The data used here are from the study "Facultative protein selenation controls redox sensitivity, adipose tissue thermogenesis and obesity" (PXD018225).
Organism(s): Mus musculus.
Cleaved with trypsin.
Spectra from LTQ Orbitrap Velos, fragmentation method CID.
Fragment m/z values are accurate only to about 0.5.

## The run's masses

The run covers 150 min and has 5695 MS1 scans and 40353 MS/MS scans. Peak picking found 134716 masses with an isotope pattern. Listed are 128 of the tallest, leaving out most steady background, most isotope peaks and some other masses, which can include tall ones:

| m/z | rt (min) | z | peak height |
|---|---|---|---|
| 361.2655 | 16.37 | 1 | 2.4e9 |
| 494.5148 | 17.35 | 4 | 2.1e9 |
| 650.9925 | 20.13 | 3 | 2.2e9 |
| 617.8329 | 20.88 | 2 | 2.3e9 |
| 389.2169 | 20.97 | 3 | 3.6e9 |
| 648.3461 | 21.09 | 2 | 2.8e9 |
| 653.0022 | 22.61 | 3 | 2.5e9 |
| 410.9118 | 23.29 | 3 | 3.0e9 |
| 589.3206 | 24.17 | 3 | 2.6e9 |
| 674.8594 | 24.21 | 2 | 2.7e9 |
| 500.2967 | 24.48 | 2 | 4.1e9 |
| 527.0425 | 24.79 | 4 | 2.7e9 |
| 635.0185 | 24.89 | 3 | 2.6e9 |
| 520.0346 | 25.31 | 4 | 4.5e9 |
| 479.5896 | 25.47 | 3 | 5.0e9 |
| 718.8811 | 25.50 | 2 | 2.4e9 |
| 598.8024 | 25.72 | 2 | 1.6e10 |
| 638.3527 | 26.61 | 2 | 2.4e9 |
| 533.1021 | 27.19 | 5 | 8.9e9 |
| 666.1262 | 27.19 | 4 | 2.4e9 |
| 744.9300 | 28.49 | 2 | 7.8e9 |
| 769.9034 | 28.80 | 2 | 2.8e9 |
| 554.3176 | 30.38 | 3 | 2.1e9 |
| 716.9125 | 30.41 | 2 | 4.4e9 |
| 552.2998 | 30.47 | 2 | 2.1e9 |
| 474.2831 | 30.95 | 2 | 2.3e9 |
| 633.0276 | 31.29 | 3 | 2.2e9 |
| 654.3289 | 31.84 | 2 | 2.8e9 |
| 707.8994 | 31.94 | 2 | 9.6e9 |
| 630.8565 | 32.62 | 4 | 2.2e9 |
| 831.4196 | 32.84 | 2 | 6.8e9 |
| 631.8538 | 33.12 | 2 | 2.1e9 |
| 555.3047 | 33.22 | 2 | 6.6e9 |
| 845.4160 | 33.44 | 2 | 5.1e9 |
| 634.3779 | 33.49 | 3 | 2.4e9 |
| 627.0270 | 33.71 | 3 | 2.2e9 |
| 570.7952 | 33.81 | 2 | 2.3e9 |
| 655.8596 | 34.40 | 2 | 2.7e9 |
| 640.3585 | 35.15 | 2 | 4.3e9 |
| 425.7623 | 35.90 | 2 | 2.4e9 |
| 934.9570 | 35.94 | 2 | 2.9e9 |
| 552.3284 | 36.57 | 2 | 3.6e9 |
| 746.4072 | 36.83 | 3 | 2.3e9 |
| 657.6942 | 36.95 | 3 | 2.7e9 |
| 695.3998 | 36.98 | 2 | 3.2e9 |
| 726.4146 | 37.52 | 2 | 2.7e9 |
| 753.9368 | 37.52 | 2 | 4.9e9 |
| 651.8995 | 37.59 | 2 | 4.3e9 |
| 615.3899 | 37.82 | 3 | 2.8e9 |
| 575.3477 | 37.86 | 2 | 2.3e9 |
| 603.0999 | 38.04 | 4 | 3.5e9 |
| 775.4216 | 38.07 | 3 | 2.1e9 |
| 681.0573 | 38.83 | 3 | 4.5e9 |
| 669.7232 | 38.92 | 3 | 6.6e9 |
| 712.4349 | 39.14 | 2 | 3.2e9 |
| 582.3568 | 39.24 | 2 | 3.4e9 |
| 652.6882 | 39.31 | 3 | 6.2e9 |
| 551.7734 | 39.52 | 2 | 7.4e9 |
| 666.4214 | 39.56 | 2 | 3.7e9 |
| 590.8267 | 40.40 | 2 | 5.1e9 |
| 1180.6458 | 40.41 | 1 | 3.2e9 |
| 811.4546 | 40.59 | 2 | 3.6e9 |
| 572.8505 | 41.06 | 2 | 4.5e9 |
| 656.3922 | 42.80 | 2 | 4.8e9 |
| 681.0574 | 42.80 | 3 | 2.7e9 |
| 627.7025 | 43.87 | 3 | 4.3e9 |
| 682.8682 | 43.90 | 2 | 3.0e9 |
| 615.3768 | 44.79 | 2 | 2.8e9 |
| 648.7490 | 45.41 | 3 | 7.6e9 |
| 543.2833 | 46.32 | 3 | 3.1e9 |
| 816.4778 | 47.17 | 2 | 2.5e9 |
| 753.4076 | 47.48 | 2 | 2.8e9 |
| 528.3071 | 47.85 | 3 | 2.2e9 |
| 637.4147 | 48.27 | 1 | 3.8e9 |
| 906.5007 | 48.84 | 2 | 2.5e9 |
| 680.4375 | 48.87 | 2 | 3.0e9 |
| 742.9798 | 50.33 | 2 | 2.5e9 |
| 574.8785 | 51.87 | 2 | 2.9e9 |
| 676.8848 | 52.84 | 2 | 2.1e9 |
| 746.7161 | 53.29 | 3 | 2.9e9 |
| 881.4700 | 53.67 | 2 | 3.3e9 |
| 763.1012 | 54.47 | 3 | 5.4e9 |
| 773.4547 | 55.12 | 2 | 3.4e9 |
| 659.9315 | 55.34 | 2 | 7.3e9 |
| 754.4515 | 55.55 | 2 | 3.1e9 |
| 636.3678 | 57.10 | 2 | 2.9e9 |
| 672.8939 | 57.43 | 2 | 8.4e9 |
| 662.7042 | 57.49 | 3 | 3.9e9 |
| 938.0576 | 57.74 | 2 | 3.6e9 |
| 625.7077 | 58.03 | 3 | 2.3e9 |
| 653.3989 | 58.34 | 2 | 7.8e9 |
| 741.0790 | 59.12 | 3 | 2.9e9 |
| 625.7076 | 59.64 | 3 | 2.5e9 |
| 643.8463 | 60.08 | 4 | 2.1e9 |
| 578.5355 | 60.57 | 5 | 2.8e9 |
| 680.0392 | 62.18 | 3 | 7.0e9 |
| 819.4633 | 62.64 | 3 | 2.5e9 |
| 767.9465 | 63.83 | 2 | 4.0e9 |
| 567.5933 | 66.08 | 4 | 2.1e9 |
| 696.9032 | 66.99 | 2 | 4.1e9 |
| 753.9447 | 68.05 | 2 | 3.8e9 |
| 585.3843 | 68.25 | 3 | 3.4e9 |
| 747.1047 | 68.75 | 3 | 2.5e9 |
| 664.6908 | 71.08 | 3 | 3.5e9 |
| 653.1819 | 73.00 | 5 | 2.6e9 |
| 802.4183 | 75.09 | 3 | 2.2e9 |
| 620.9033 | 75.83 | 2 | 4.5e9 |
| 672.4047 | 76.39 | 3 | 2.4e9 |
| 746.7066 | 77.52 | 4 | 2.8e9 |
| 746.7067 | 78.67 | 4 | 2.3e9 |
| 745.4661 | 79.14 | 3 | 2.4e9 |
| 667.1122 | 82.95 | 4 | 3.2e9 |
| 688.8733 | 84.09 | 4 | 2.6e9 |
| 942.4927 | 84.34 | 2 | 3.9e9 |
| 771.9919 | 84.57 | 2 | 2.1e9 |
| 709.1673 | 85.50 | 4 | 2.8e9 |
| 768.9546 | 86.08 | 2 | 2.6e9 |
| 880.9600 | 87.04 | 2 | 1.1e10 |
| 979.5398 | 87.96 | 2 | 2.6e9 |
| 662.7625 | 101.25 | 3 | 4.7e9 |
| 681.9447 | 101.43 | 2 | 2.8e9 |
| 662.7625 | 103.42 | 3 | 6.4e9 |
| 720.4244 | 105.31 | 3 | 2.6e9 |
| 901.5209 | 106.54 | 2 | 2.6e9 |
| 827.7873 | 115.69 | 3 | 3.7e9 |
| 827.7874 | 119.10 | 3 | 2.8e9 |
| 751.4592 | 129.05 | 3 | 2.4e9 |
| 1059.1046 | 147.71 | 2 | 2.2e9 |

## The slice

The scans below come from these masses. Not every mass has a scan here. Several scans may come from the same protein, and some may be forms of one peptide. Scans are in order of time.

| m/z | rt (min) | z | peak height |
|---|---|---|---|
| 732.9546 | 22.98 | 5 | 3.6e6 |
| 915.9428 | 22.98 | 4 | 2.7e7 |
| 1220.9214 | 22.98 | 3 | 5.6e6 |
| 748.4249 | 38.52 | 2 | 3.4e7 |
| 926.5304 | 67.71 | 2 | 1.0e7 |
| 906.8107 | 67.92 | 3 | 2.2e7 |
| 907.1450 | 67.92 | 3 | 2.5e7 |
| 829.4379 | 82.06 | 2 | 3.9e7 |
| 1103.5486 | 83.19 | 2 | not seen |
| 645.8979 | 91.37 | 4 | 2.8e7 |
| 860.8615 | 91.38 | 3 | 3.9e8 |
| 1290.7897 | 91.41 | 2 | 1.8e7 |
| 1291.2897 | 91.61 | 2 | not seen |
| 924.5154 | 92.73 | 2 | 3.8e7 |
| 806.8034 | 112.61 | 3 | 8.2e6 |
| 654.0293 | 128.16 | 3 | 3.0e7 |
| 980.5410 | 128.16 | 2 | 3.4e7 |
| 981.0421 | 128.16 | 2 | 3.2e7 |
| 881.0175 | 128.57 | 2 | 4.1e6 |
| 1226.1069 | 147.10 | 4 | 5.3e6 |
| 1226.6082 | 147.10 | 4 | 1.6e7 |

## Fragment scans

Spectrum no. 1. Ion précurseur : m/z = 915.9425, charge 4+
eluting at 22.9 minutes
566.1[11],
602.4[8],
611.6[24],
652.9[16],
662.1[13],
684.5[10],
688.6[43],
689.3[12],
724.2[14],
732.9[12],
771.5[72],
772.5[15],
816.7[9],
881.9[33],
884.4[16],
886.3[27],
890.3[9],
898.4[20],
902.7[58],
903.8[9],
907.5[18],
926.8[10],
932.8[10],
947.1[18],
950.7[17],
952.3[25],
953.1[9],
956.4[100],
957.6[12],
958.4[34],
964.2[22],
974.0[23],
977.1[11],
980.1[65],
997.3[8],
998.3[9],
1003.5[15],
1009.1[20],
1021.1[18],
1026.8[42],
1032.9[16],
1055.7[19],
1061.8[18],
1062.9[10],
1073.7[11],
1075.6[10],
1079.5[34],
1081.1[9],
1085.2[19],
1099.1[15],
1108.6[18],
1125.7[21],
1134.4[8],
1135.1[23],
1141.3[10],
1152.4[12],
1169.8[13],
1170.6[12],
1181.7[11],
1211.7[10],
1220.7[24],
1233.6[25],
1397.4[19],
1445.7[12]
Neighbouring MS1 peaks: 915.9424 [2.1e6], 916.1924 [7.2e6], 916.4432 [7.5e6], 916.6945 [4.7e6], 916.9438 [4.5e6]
Possible sequences:
#1 [+229.1629]-IQAAASPPANATAASDTNAGDRGQTNNAASASASNST, probability 90%
Annotated peaks: 566.1 = y6+; 684.5 = b5+; 724.2 = y8+; 771.5 = b6+; 772.5 = b6+ isotope; 890.3 = y19++; 977.1 = b19++; 998.3 = y21++; 1055.7 = y22++; 1099.1 = y23++; 1134.4 = y24++; 1141.3 = b22++; 1169.8 = b23++ or y25++; 1220.7 = y26++; 1233.6 = b24++; 1397.4 = y30++; 1445.7 = y31++

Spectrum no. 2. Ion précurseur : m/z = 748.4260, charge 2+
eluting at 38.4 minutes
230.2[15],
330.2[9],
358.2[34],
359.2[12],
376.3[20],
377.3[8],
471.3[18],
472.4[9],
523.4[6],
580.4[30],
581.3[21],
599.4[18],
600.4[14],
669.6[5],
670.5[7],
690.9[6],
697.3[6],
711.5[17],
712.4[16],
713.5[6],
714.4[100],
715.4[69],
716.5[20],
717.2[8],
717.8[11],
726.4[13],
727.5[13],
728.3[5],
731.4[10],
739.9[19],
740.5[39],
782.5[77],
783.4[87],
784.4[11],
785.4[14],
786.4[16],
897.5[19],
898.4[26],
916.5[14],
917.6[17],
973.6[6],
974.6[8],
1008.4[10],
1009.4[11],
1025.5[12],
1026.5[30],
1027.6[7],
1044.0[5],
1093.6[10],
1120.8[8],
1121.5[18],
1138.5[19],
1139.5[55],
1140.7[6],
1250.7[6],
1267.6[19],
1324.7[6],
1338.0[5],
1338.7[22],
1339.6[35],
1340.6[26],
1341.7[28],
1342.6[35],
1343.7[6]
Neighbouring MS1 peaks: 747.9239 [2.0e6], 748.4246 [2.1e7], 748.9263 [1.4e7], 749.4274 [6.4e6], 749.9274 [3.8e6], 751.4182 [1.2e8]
Possible sequences:
#1 [+229.1629]-QIQDAMGFK[+229.1629], probability 99%
Annotated peaks: 330.2 = a1+; 358.2 = b1+; 376.3 = y1+; 471.3 = b2+; 523.4 = y2+; 580.4 = y3+; 599.4 = b3+; 697.3 = b4-NH3+; 711.5 = y4+; 714.4 = b4+; 782.5 = y5+; 785.4 = b5+; 897.5 = y6+; 898.4 = b6-H2O+; 916.5 = b6+; 973.6 = b7+; 1008.4 = y7-NH3+; 1025.5 = y7+; 1121.5 = y8-NH3+

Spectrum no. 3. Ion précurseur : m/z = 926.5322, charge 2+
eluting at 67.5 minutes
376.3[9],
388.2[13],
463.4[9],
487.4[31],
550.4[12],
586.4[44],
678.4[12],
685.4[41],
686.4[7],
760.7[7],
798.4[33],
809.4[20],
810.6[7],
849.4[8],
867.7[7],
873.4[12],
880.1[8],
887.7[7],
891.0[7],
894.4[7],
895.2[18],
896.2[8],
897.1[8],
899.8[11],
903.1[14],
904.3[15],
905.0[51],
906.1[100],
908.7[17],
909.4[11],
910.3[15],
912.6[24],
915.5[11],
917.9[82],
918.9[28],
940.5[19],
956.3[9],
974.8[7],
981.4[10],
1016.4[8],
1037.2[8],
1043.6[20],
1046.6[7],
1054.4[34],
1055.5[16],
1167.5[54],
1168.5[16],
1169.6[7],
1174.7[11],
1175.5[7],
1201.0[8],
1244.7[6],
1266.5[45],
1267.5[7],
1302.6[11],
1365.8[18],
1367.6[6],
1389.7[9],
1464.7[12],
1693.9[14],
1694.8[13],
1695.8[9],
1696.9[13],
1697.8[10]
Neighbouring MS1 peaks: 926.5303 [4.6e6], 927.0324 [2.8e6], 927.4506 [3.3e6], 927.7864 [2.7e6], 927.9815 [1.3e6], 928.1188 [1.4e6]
Possible sequences:
#1 [+229.1629]-GTVVVLNMMQSSK[+229.1629], probability 99%
Annotated peaks: 376.3 = y1+; 388.2 = b2+; 463.4 = y2+; 487.4 = b3+; 550.4 = y3+; 586.4 = b4+; 678.4 = y4+; 685.4 = b5+; 686.4 = b5+ isotope; 798.4 = b6+; 809.4 = y5+; 810.6 = y5+ isotope; 894.4 = b7-H2O+; 912.6 = b7+; 917.9 = precursor-H2O++; 940.5 = y6+; 1043.6 = b8+; 1054.4 = y7+; 1055.5 = y7+ isotope; 1167.5 = y8+; 1168.5 = y8+ isotope; 1174.7 = b9+; 1175.5 = b9+ isotope; 1266.5 = y9+; 1267.5 = y9+ isotope; 1302.6 = b10+; 1365.8 = y10+; 1389.7 = b11+; 1464.7 = y11+

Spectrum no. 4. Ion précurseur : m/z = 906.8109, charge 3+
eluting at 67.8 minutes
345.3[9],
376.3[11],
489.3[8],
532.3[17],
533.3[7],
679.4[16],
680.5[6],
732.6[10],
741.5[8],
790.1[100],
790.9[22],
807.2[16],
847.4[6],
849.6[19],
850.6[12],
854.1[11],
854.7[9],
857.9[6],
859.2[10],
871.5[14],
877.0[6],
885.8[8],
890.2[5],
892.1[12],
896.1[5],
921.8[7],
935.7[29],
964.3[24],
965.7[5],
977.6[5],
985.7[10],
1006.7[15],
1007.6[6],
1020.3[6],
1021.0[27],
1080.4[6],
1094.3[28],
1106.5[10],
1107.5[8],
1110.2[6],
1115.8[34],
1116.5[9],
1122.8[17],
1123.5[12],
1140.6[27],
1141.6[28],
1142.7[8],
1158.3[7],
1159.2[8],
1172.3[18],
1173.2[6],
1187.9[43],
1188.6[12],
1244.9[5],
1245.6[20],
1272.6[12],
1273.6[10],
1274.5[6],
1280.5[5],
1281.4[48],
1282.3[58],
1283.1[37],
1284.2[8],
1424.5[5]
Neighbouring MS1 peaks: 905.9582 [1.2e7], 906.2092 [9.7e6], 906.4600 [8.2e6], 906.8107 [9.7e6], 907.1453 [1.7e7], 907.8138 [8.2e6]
Possible sequences:
#1 [+229.1629]-DGSPYC[+125.0477]EK[+229.1629]DYQGLFGVK[+229.1629], probability 99%
Annotated peaks: 345.3 = b1+; 376.3 = y1+; 532.3 = y3+; 533.3 = y3+ isotope; 679.4 = y4+; 680.5 = y4+ isotope; 732.6 = b8++; 790.1 = b9++; 807.2 = y10++; 849.6 = y6+; 850.6 = y6+ isotope; 871.5 = b10++ or y11++; 935.7 = b11++; 964.3 = b12++; 977.6 = y7+; 985.7 = y12++; 1021.0 = b13++; 1094.3 = b14++; 1106.5 = b7+; 1107.5 = b7+ isotope; 1115.8 = y14++; 1122.8 = b15++; 1140.6 = y8+; 1159.2 = y15++; 1172.3 = b16++; 1187.9 = y16++

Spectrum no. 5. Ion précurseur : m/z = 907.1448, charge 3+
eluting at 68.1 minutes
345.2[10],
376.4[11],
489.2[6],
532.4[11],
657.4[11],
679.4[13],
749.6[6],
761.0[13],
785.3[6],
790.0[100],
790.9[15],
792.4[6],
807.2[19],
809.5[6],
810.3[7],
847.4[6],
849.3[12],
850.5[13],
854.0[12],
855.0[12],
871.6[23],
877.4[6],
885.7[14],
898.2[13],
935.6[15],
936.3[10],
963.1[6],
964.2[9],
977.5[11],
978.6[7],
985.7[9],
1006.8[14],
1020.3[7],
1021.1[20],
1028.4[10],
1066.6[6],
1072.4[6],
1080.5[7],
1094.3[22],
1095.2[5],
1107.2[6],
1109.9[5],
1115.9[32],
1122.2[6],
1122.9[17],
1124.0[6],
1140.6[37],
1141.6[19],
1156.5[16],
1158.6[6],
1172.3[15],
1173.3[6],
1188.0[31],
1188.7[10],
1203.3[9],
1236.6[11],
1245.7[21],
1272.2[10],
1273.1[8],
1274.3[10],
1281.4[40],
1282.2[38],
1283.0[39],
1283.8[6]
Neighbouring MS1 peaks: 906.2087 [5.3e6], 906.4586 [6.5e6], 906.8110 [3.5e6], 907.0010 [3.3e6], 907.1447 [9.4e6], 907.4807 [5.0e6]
Possible sequences:
#1 [+229.1629]-DGSPYC[+125.0477]EK[+229.1629]DYQGLFGVK[+229.1629] picked at isotope +1, probability 95%
Annotated peaks: 345.2 = b1+; 376.4 = y1+; 532.4 = y3+; 657.4 = y12+++; 679.4 = y4+; 790.0 = b9++; 792.4 = y5+; 807.2 = y10++; 849.3 = y6+; 871.6 = b10++ or y11++; 935.6 = b11++; 964.2 = b12++; 977.5 = b6+ or y7+; 985.7 = y12++; 1094.3 = b14++; 1115.9 = y14++; 1122.9 = b15++; 1140.6 = y8+; 1141.6 = y8+ isotope; 1172.3 = b16++; 1188.0 = y16++

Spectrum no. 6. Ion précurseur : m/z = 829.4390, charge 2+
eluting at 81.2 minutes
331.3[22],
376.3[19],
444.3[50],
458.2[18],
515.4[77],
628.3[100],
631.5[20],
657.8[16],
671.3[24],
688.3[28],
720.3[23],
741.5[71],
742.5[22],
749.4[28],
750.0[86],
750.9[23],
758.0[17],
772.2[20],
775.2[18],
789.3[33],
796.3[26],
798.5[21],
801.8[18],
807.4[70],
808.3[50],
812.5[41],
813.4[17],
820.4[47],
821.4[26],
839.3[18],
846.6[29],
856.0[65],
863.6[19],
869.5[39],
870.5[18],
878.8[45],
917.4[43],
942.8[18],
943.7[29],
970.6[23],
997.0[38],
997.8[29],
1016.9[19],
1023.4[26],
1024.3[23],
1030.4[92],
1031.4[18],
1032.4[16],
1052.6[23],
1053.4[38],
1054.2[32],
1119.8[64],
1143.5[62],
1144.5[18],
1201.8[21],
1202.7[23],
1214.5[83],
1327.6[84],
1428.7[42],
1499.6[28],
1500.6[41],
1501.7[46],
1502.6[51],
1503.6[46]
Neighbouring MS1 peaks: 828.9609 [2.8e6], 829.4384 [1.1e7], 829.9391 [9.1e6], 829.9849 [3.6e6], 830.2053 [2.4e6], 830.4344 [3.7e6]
Possible sequences:
#1 [+229.1629]-TLALLQTGC[+125.0477]C[+125.0477]R, probability 99%
Annotated peaks: 331.3 = b1+; 444.3 = b2+; 515.4 = b3+; 628.3 = b4+; 671.3 = y4-NH3+; 688.3 = y4+; 741.5 = b5+; 742.5 = b5+ isotope; 772.2 = y5-NH3+; 789.3 = y5+; 820.4 = precursor-H2O++; 869.5 = b6+; 870.5 = b6+ isotope; 917.4 = y6+; 970.6 = b7+; 1030.4 = y7+; 1031.4 = y7+ isotope; 1143.5 = y8+; 1144.5 = y8+ isotope; 1214.5 = y9+; 1327.6 = y10+

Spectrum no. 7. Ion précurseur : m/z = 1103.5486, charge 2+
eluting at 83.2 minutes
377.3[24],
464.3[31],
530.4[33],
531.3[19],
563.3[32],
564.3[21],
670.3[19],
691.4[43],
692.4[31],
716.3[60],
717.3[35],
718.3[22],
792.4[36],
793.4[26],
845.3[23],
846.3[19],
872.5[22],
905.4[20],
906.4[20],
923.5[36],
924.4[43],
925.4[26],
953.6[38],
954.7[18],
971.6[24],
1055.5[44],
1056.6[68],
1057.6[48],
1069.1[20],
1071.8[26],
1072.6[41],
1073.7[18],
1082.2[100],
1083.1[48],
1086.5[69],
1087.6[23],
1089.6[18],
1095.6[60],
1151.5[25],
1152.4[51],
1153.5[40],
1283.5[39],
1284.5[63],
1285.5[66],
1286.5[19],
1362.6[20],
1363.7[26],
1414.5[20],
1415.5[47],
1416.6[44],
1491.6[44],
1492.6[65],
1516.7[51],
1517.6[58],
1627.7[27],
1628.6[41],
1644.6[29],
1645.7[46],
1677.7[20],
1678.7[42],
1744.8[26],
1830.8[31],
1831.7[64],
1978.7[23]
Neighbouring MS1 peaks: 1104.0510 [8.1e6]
Possible sequences:
#1 [+229.1629]-FSVQTMC[+125.0477]PIEGEGNIAR, probability 99%
Annotated peaks: 377.3 = b1+; 464.3 = b2+; 530.4 = y5+; 563.3 = b3+; 691.4 = b4+; 716.3 = y7+; 717.3 = y7+ isotope; 792.4 = b5+; 845.3 = y8+; 905.4 = b6-H2O+; 906.4 = b6-NH3+; 923.5 = b6+; 1055.5 = y10+; 1151.5 = b7+; 1283.5 = y11+; 1414.5 = y12+

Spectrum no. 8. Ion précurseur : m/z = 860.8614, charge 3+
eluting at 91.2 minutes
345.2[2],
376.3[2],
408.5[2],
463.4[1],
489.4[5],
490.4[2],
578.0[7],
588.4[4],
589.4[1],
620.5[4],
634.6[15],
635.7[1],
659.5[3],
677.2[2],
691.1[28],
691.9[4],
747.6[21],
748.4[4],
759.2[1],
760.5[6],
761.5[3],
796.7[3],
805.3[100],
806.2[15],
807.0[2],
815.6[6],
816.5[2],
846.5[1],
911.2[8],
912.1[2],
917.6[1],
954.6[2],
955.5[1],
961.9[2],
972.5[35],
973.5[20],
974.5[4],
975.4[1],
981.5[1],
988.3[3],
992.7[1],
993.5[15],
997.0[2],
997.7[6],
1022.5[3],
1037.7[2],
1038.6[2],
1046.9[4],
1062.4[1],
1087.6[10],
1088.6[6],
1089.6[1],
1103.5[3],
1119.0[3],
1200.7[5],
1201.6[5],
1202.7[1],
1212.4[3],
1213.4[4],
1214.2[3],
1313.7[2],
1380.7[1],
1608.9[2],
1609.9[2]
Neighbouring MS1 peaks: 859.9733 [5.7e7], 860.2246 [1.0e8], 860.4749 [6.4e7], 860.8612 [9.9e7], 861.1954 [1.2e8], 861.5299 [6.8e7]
Possible sequences:
#1 [+229.1629]-DIK[+229.1629]PQNLLLDPDTAVLK[+229.1629], probability 99%
Annotated peaks: 345.2 = b1+; 376.3 = y1+; 489.4 = y2+; 490.4 = y2+ isotope; 578.0 = b6++; 588.4 = y3+; 589.4 = y3+ isotope; 634.6 = b7++; 659.5 = y4+; 691.1 = b8++; 747.6 = b9++; 760.5 = y5+; 761.5 = y5+ isotope; 805.3 = b10++; 815.6 = b3+; 816.5 = b3+ isotope; 911.2 = b12++; 972.5 = y7+; 973.5 = y7+ isotope; 1037.7 = b15-H2O++; 1046.9 = b15++; 1087.6 = y8+; 1088.6 = y8+ isotope; 1200.7 = y9+; 1608.9 = b10+; 1609.9 = b10+ isotope

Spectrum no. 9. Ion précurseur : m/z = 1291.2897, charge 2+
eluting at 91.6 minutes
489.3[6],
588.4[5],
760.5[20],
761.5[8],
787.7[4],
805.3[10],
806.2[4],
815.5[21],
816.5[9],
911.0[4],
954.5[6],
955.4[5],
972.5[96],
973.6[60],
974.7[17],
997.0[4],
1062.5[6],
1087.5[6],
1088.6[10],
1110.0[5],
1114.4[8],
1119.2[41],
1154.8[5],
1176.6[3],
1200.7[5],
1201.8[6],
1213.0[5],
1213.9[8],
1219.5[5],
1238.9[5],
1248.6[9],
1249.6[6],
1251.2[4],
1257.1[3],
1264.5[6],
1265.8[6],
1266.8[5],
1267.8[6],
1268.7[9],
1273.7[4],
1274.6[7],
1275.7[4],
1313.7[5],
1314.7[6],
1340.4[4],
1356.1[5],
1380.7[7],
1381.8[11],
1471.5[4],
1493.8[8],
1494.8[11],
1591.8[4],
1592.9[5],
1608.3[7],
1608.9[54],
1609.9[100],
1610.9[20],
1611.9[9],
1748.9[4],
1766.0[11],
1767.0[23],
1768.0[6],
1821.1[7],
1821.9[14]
Possible sequences:
#1 [+229.1629]-DIK[+229.1629]PQNLLLDPDTAVLK[+229.1629] picked at isotope +1, probability 98%
Annotated peaks: 489.3 = y2+; 588.4 = y3+; 760.5 = y5+; 761.5 = y5+ isotope; 805.3 = b10++; 815.5 = b3+; 816.5 = b3+ isotope; 954.5 = y7-H2O+; 972.5 = y7+; 973.6 = y7+ isotope; 1087.5 = y8+; 1200.7 = y9+; 1267.8 = b7+; 1313.7 = y10+; 1380.7 = b8+; 1493.8 = b9+; 1591.8 = b10-NH3+; 1608.9 = b10+; 1748.9 = y14-NH3+; 1766.0 = y14+; 1821.1 = b12+

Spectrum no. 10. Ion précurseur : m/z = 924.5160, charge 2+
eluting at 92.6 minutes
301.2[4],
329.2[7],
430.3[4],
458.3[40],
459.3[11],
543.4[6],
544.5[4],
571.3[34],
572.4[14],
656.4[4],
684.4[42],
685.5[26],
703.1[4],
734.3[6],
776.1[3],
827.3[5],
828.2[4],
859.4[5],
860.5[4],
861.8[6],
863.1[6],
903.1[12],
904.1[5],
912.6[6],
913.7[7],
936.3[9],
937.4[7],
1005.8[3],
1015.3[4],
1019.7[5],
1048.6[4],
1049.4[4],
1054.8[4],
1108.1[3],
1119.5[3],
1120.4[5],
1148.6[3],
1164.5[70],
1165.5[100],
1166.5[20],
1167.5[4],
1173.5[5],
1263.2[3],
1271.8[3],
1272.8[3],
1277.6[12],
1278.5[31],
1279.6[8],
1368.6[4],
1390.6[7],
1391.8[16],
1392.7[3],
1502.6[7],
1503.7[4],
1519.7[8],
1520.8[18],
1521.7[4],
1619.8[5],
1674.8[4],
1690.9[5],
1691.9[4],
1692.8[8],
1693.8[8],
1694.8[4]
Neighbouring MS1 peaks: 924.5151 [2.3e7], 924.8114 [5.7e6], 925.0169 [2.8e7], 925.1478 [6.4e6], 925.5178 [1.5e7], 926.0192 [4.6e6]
Possible sequences:
#1 [+229.1629]-VEILPMPYVTEATR, probability 90%
Annotated peaks: 301.2 = a1+; 329.2 = b1+; 430.3 = a2+; 458.3 = b2+; 459.3 = b2+ isotope; 543.4 = a3+; 571.3 = b3+; 572.4 = b3+ isotope; 656.4 = a4+; 684.4 = b4+; 912.6 = b6+; 936.3 = y8+; 1049.4 = y9-H2O+; 1164.5 = y10+; 1271.8 = b9+; 1272.8 = b9+ isotope; 1277.6 = y11+; 1390.6 = y12+; 1502.6 = y13-NH3+; 1503.7 = y13-NH3+ isotope; 1519.7 = y13+

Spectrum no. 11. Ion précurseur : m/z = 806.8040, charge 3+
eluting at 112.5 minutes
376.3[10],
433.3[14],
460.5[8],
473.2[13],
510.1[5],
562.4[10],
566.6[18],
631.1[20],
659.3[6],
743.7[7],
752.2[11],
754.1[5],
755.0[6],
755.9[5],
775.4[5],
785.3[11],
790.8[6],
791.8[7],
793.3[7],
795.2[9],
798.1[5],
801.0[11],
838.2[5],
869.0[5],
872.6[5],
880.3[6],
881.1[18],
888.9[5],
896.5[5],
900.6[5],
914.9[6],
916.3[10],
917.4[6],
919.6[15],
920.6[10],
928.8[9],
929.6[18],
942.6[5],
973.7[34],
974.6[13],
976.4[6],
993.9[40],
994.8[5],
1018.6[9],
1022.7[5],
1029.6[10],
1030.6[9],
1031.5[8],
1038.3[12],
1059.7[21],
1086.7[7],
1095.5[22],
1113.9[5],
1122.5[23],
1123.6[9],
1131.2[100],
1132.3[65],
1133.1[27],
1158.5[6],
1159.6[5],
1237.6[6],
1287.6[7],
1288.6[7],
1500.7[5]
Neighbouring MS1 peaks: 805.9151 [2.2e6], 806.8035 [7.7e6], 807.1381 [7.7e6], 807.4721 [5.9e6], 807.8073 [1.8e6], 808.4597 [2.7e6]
Possible sequences:
#1 [+229.1629]-NEWGSLLEELVK[+229.1629]EGK[+229.1629], probability 99%
Annotated peaks: 376.3 = y1+; 433.3 = y2+; 460.5 = y4++; 473.2 = b2+; 562.4 = y3+; 566.6 = y6++; 631.1 = y7++; 659.3 = b3+; 752.2 = y9++; 785.3 = b5-H2O+; 801.0 = precursor-H2O+++; 916.3 = b6+; 917.4 = b6+ isotope; 919.6 = y4+; 920.6 = y4+ isotope; 928.8 = b12++; 973.7 = y13++; 993.9 = b13++; 1018.6 = y5+; 1029.6 = b7+; 1038.3 = y14++; 1113.9 = y6-H2O+; 1158.5 = b8+; 1159.6 = b8+ isotope; 1287.6 = b9+

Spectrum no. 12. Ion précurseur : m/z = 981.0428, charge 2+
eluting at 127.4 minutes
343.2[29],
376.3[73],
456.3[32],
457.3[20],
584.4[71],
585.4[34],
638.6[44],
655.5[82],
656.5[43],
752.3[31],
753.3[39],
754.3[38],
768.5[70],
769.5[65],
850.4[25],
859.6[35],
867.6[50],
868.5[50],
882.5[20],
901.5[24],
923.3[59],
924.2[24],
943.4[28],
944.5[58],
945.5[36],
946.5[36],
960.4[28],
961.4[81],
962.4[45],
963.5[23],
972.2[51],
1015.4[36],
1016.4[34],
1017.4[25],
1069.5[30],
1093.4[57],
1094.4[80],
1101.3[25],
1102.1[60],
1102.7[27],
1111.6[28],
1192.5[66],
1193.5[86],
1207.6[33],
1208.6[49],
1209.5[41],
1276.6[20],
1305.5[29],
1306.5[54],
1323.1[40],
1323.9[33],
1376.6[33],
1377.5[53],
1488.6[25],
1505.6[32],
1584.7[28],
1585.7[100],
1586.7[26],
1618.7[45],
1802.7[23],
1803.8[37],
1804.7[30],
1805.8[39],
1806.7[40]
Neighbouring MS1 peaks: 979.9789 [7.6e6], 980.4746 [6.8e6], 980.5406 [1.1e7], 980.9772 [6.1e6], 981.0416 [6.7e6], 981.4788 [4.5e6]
Possible sequences:
#1 [+229.1629]-LLQAIVDQC[+125.0477]MDK[+229.1629] picked at isotope +1, probability 85%
#2 [+229.1629]-LLQ[+0.9840]AIVDQC[+125.0477]MDK[+229.1629], probability 10%
A deamidated peptide is hard to tell from a heavier isotope of the unmodified one.
Annotated peaks for the first candidate: 343.2 = b1+; 376.3 = y1+; 456.3 = b2+; 584.4 = b3+; 585.4 = b3+ isotope; 655.5 = b4+; 656.5 = b4+ isotope; 768.5 = b5+; 850.4 = y4+; 867.6 = b6+; 960.4 = y5-H2O+; 1093.4 = y6+; 1192.5 = y7+; 1305.5 = y8+; 1376.6 = y9+; 1584.7 = b11+

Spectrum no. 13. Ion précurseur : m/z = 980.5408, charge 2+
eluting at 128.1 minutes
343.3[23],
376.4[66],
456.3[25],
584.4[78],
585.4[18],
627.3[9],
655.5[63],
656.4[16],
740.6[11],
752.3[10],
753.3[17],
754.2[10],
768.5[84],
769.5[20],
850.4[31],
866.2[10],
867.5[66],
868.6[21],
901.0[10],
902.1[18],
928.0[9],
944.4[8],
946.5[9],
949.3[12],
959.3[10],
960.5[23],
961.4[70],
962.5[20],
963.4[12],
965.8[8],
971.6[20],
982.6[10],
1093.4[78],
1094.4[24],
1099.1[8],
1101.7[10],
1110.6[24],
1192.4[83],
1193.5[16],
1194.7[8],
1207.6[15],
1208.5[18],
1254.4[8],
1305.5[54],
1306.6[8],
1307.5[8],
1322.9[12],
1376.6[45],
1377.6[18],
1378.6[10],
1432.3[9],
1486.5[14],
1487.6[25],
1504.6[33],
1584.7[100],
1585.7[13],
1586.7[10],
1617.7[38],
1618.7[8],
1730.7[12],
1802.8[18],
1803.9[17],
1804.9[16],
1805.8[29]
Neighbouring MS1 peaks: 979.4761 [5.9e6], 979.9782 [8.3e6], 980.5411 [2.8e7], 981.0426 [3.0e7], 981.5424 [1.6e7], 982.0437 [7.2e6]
Possible sequences:
#1 [+229.1629]-LLQAIVDQC[+125.0477]MDK[+229.1629], probability 99%
Annotated peaks: 343.3 = b1+; 376.4 = y1+; 456.3 = b2+; 584.4 = b3+; 585.4 = b3+ isotope; 627.3 = a4+; 655.5 = b4+; 656.4 = b4+ isotope; 740.6 = a5+; 768.5 = b5+; 769.5 = b5+ isotope; 850.4 = y4+; 867.5 = b6+; 868.6 = b6+ isotope; 961.4 = y5-NH3+; 962.5 = y5-NH3+ isotope; 971.6 = precursor-H2O++; 982.6 = b7+; 1093.4 = y6+; 1094.4 = y6+ isotope; 1110.6 = b8+; 1192.4 = y7+; 1193.5 = y7+ isotope; 1305.5 = y8+; 1306.6 = y8+ isotope; 1376.6 = y9+; 1377.6 = y9+ isotope; 1487.6 = y10-NH3+; 1504.6 = y10+; 1584.7 = b11+; 1585.7 = b11+ isotope; 1617.7 = y11+; 1618.7 = y11+ isotope

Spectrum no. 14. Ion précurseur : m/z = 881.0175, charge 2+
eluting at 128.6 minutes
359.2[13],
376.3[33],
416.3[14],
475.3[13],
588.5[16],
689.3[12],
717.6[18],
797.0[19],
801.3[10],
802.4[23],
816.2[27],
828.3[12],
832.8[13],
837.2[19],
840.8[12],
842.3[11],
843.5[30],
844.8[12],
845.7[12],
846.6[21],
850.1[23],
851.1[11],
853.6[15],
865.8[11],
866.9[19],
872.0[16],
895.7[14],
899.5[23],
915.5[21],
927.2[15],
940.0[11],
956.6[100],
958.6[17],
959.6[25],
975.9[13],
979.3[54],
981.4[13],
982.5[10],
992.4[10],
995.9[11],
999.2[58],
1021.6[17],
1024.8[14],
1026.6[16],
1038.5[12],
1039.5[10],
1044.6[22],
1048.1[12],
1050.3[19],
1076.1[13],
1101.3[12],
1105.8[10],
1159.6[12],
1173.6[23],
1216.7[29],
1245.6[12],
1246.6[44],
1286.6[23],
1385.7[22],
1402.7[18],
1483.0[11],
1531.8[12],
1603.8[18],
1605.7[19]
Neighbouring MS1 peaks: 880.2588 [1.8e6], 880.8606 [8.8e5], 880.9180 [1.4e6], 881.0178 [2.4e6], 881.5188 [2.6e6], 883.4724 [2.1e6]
Possible sequences:
#1 [+229.1629]-EWGSLLEELVK[+229.1629], probability 99%
Annotated peaks: 359.2 = b1+ or y1-NH3+; 376.3 = y1+; 475.3 = y2+; 588.5 = y3+; 689.3 = b4+; 802.4 = b5+; 846.6 = y5+; 872.0 = precursor-H2O++; 915.5 = b6+; 959.6 = y6+; 1026.6 = b7-H2O+; 1044.6 = b7+; 1159.6 = y8+; 1173.6 = b8+; 1216.7 = y9+; 1286.6 = b9+; 1385.7 = b10+; 1402.7 = y10+

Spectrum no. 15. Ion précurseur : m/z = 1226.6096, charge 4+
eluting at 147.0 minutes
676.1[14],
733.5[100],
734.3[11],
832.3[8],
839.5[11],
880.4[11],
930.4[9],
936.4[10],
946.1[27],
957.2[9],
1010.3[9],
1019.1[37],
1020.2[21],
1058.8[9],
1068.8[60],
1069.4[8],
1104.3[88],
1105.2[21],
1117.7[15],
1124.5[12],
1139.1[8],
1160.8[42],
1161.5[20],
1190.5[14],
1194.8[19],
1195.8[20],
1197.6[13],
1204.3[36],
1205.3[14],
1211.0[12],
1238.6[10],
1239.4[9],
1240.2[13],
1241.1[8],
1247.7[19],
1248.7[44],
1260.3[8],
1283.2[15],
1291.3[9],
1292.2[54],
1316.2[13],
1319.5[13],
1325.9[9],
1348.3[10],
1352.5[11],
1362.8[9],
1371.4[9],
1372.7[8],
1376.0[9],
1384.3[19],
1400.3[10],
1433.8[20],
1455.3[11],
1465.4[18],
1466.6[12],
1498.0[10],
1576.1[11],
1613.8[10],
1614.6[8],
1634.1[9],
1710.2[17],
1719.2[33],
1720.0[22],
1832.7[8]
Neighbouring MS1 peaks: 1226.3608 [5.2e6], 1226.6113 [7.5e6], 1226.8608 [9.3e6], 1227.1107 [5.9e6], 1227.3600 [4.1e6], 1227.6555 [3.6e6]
Possible sequences:
#1 [+229.1629]-SSDC[+125.0477]MK[+229.1629]DDPITLFVALSPQGTAQGELFLDDGHTFN[+0.9840]YQTR picked at isotope +1, probability 60%
#2 [+229.1629]-SSDC[+125.0477]MK[+229.1629]DDPITLFVALSPQGTAQGELFLDDGHTFNYQ[+0.9840]TR picked at isotope +1, probability 25%
Annotated peaks for the first candidate: 676.1 = b7++; 733.5 = b8++; 930.4 = y7+; 1019.1 = b13++; 1068.8 = b14++; 1104.3 = b15++; 1124.5 = y9+; 1160.8 = b16++; 1204.3 = b17++; 1248.7 = y22++; 1292.2 = y23++; 1384.3 = y25++; 1433.8 = y26++; 1719.2 = y31++; 1832.7 = b29++

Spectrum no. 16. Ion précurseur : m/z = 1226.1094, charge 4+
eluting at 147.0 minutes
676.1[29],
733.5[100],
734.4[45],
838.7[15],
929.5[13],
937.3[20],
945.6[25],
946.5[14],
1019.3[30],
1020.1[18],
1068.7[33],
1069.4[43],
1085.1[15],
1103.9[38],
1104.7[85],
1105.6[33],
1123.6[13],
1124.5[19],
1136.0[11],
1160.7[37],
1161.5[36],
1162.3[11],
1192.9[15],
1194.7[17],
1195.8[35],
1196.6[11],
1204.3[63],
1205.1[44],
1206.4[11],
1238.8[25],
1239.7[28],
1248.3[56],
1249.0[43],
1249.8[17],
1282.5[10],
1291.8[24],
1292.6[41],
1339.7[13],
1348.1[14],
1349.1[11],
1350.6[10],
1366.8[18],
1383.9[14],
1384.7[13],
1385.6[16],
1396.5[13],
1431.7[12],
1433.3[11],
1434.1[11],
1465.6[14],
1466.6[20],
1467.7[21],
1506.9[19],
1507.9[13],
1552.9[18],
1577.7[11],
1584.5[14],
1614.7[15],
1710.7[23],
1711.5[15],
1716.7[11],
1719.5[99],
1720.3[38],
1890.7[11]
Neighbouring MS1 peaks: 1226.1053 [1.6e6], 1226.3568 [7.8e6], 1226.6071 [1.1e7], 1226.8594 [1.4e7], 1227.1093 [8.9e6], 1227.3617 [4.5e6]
Possible sequences:
#1 [+229.1629]-SSDC[+125.0477]MK[+229.1629]DDPITLFVALSPQGTAQGELFLDDGHTFNYQTR, probability 90%
Annotated peaks: 676.1 = b7++; 733.5 = b8++; 838.7 = b10++; 929.5 = y7+; 945.6 = b12++; 1019.3 = b13++; 1068.7 = b14++; 1103.9 = b15++; 1123.6 = y9+; 1136.0 = y20++; 1160.7 = b16++; 1204.3 = b17++; 1238.8 = y10+; 1248.3 = y22++; 1291.8 = y23++; 1348.1 = y24++; 1350.6 = b7+; 1383.9 = y25++; 1431.7 = b22++; 1433.3 = y26++; 1465.6 = b8+; 1466.6 = y12+; 1467.7 = y12+ isotope; 1506.9 = y27++

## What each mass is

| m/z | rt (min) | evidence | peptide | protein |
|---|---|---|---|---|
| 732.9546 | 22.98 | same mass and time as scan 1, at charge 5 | [+229.1629]-IQAAASPPANATAASDTNAGDRGQTNNAASASASNST | Gsk3b |
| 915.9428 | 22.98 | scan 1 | [+229.1629]-IQAAASPPANATAASDTNAGDRGQTNNAASASASNST | Gsk3b |
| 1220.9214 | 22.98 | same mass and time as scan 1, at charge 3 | [+229.1629]-IQAAASPPANATAASDTNAGDRGQTNNAASASASNST | Gsk3b |
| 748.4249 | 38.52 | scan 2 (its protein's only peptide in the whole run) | [+229.1629]-QIQDAMGFK[+229.1629] | Serpine1 (rests on one peptide) |
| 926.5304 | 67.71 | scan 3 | [+229.1629]-GTVVVLNMMQSSK[+229.1629] | Unc45a |
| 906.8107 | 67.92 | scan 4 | [+229.1629]-DGSPYC[+125.0477]EK[+229.1629]DYQGLFGVK[+229.1629] | Ablim1 |
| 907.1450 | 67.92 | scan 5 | [+229.1629]-DGSPYC[+125.0477]EK[+229.1629]DYQGLFGVK[+229.1629] picked at isotope +1 | Ablim1 |
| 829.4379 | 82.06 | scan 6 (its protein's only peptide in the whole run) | [+229.1629]-TLALLQTGC[+125.0477]C[+125.0477]R | Nsun4 (rests on one peptide) |
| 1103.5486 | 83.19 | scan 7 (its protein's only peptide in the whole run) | [+229.1629]-FSVQTMC[+125.0477]PIEGEGNIAR | Aimp2 (rests on one peptide) |
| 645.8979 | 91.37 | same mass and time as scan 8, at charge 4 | [+229.1629]-DIK[+229.1629]PQNLLLDPDTAVLK[+229.1629] | Gsk3b |
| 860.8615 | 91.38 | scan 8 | [+229.1629]-DIK[+229.1629]PQNLLLDPDTAVLK[+229.1629] | Gsk3b |
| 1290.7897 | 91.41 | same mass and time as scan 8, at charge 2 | [+229.1629]-DIK[+229.1629]PQNLLLDPDTAVLK[+229.1629] | Gsk3b |
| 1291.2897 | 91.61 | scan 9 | [+229.1629]-DIK[+229.1629]PQNLLLDPDTAVLK[+229.1629] picked at isotope +1 | Gsk3b |
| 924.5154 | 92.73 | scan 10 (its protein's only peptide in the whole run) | [+229.1629]-VEILPMPYVTEATR | Hexosyltransferase (Q80TE1) (rests on one peptide) |
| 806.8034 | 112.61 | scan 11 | [+229.1629]-NEWGSLLEELVK[+229.1629]EGK[+229.1629] | Pfkl |
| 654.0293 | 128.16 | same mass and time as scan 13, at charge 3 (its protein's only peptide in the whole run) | [+229.1629]-LLQAIVDQC[+125.0477]MDK[+229.1629] | Sptlc1 (rests on one peptide) |
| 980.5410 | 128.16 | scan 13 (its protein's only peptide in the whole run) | [+229.1629]-LLQAIVDQC[+125.0477]MDK[+229.1629] | Sptlc1 (rests on one peptide) |
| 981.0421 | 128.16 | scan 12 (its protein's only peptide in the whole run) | [+229.1629]-LLQAIVDQC[+125.0477]MDK[+229.1629] picked at isotope +1 | Sptlc1 (rests on one peptide) |
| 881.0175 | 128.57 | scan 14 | [+229.1629]-EWGSLLEELVK[+229.1629] | Pfkl |
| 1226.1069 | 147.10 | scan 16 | [+229.1629]-SSDC[+125.0477]MK[+229.1629]DDPITLFVALSPQGTAQGELFLDDGHTFNYQTR | Ganab |
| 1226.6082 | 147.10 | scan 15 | [+229.1629]-SSDC[+125.0477]MK[+229.1629]DDPITLFVALSPQGTAQGELFLDDGHTFN[+0.9840]YQTR picked at isotope +1 (uncertain) | Ganab |

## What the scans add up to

- Scans 1, 8 and 9: 2 peptides of Glycogen synthase kinase-3 beta (Gsk3b, Q9WV60). These scans cover residues 181-197 and 384-420 of its 420 residues.
- Scans 11 and 14: 2 peptides of ATP-dependent 6-phosphofructokinase, liver type (Pfkl, P12382). These scans cover residues 130-144 of its 780 residues.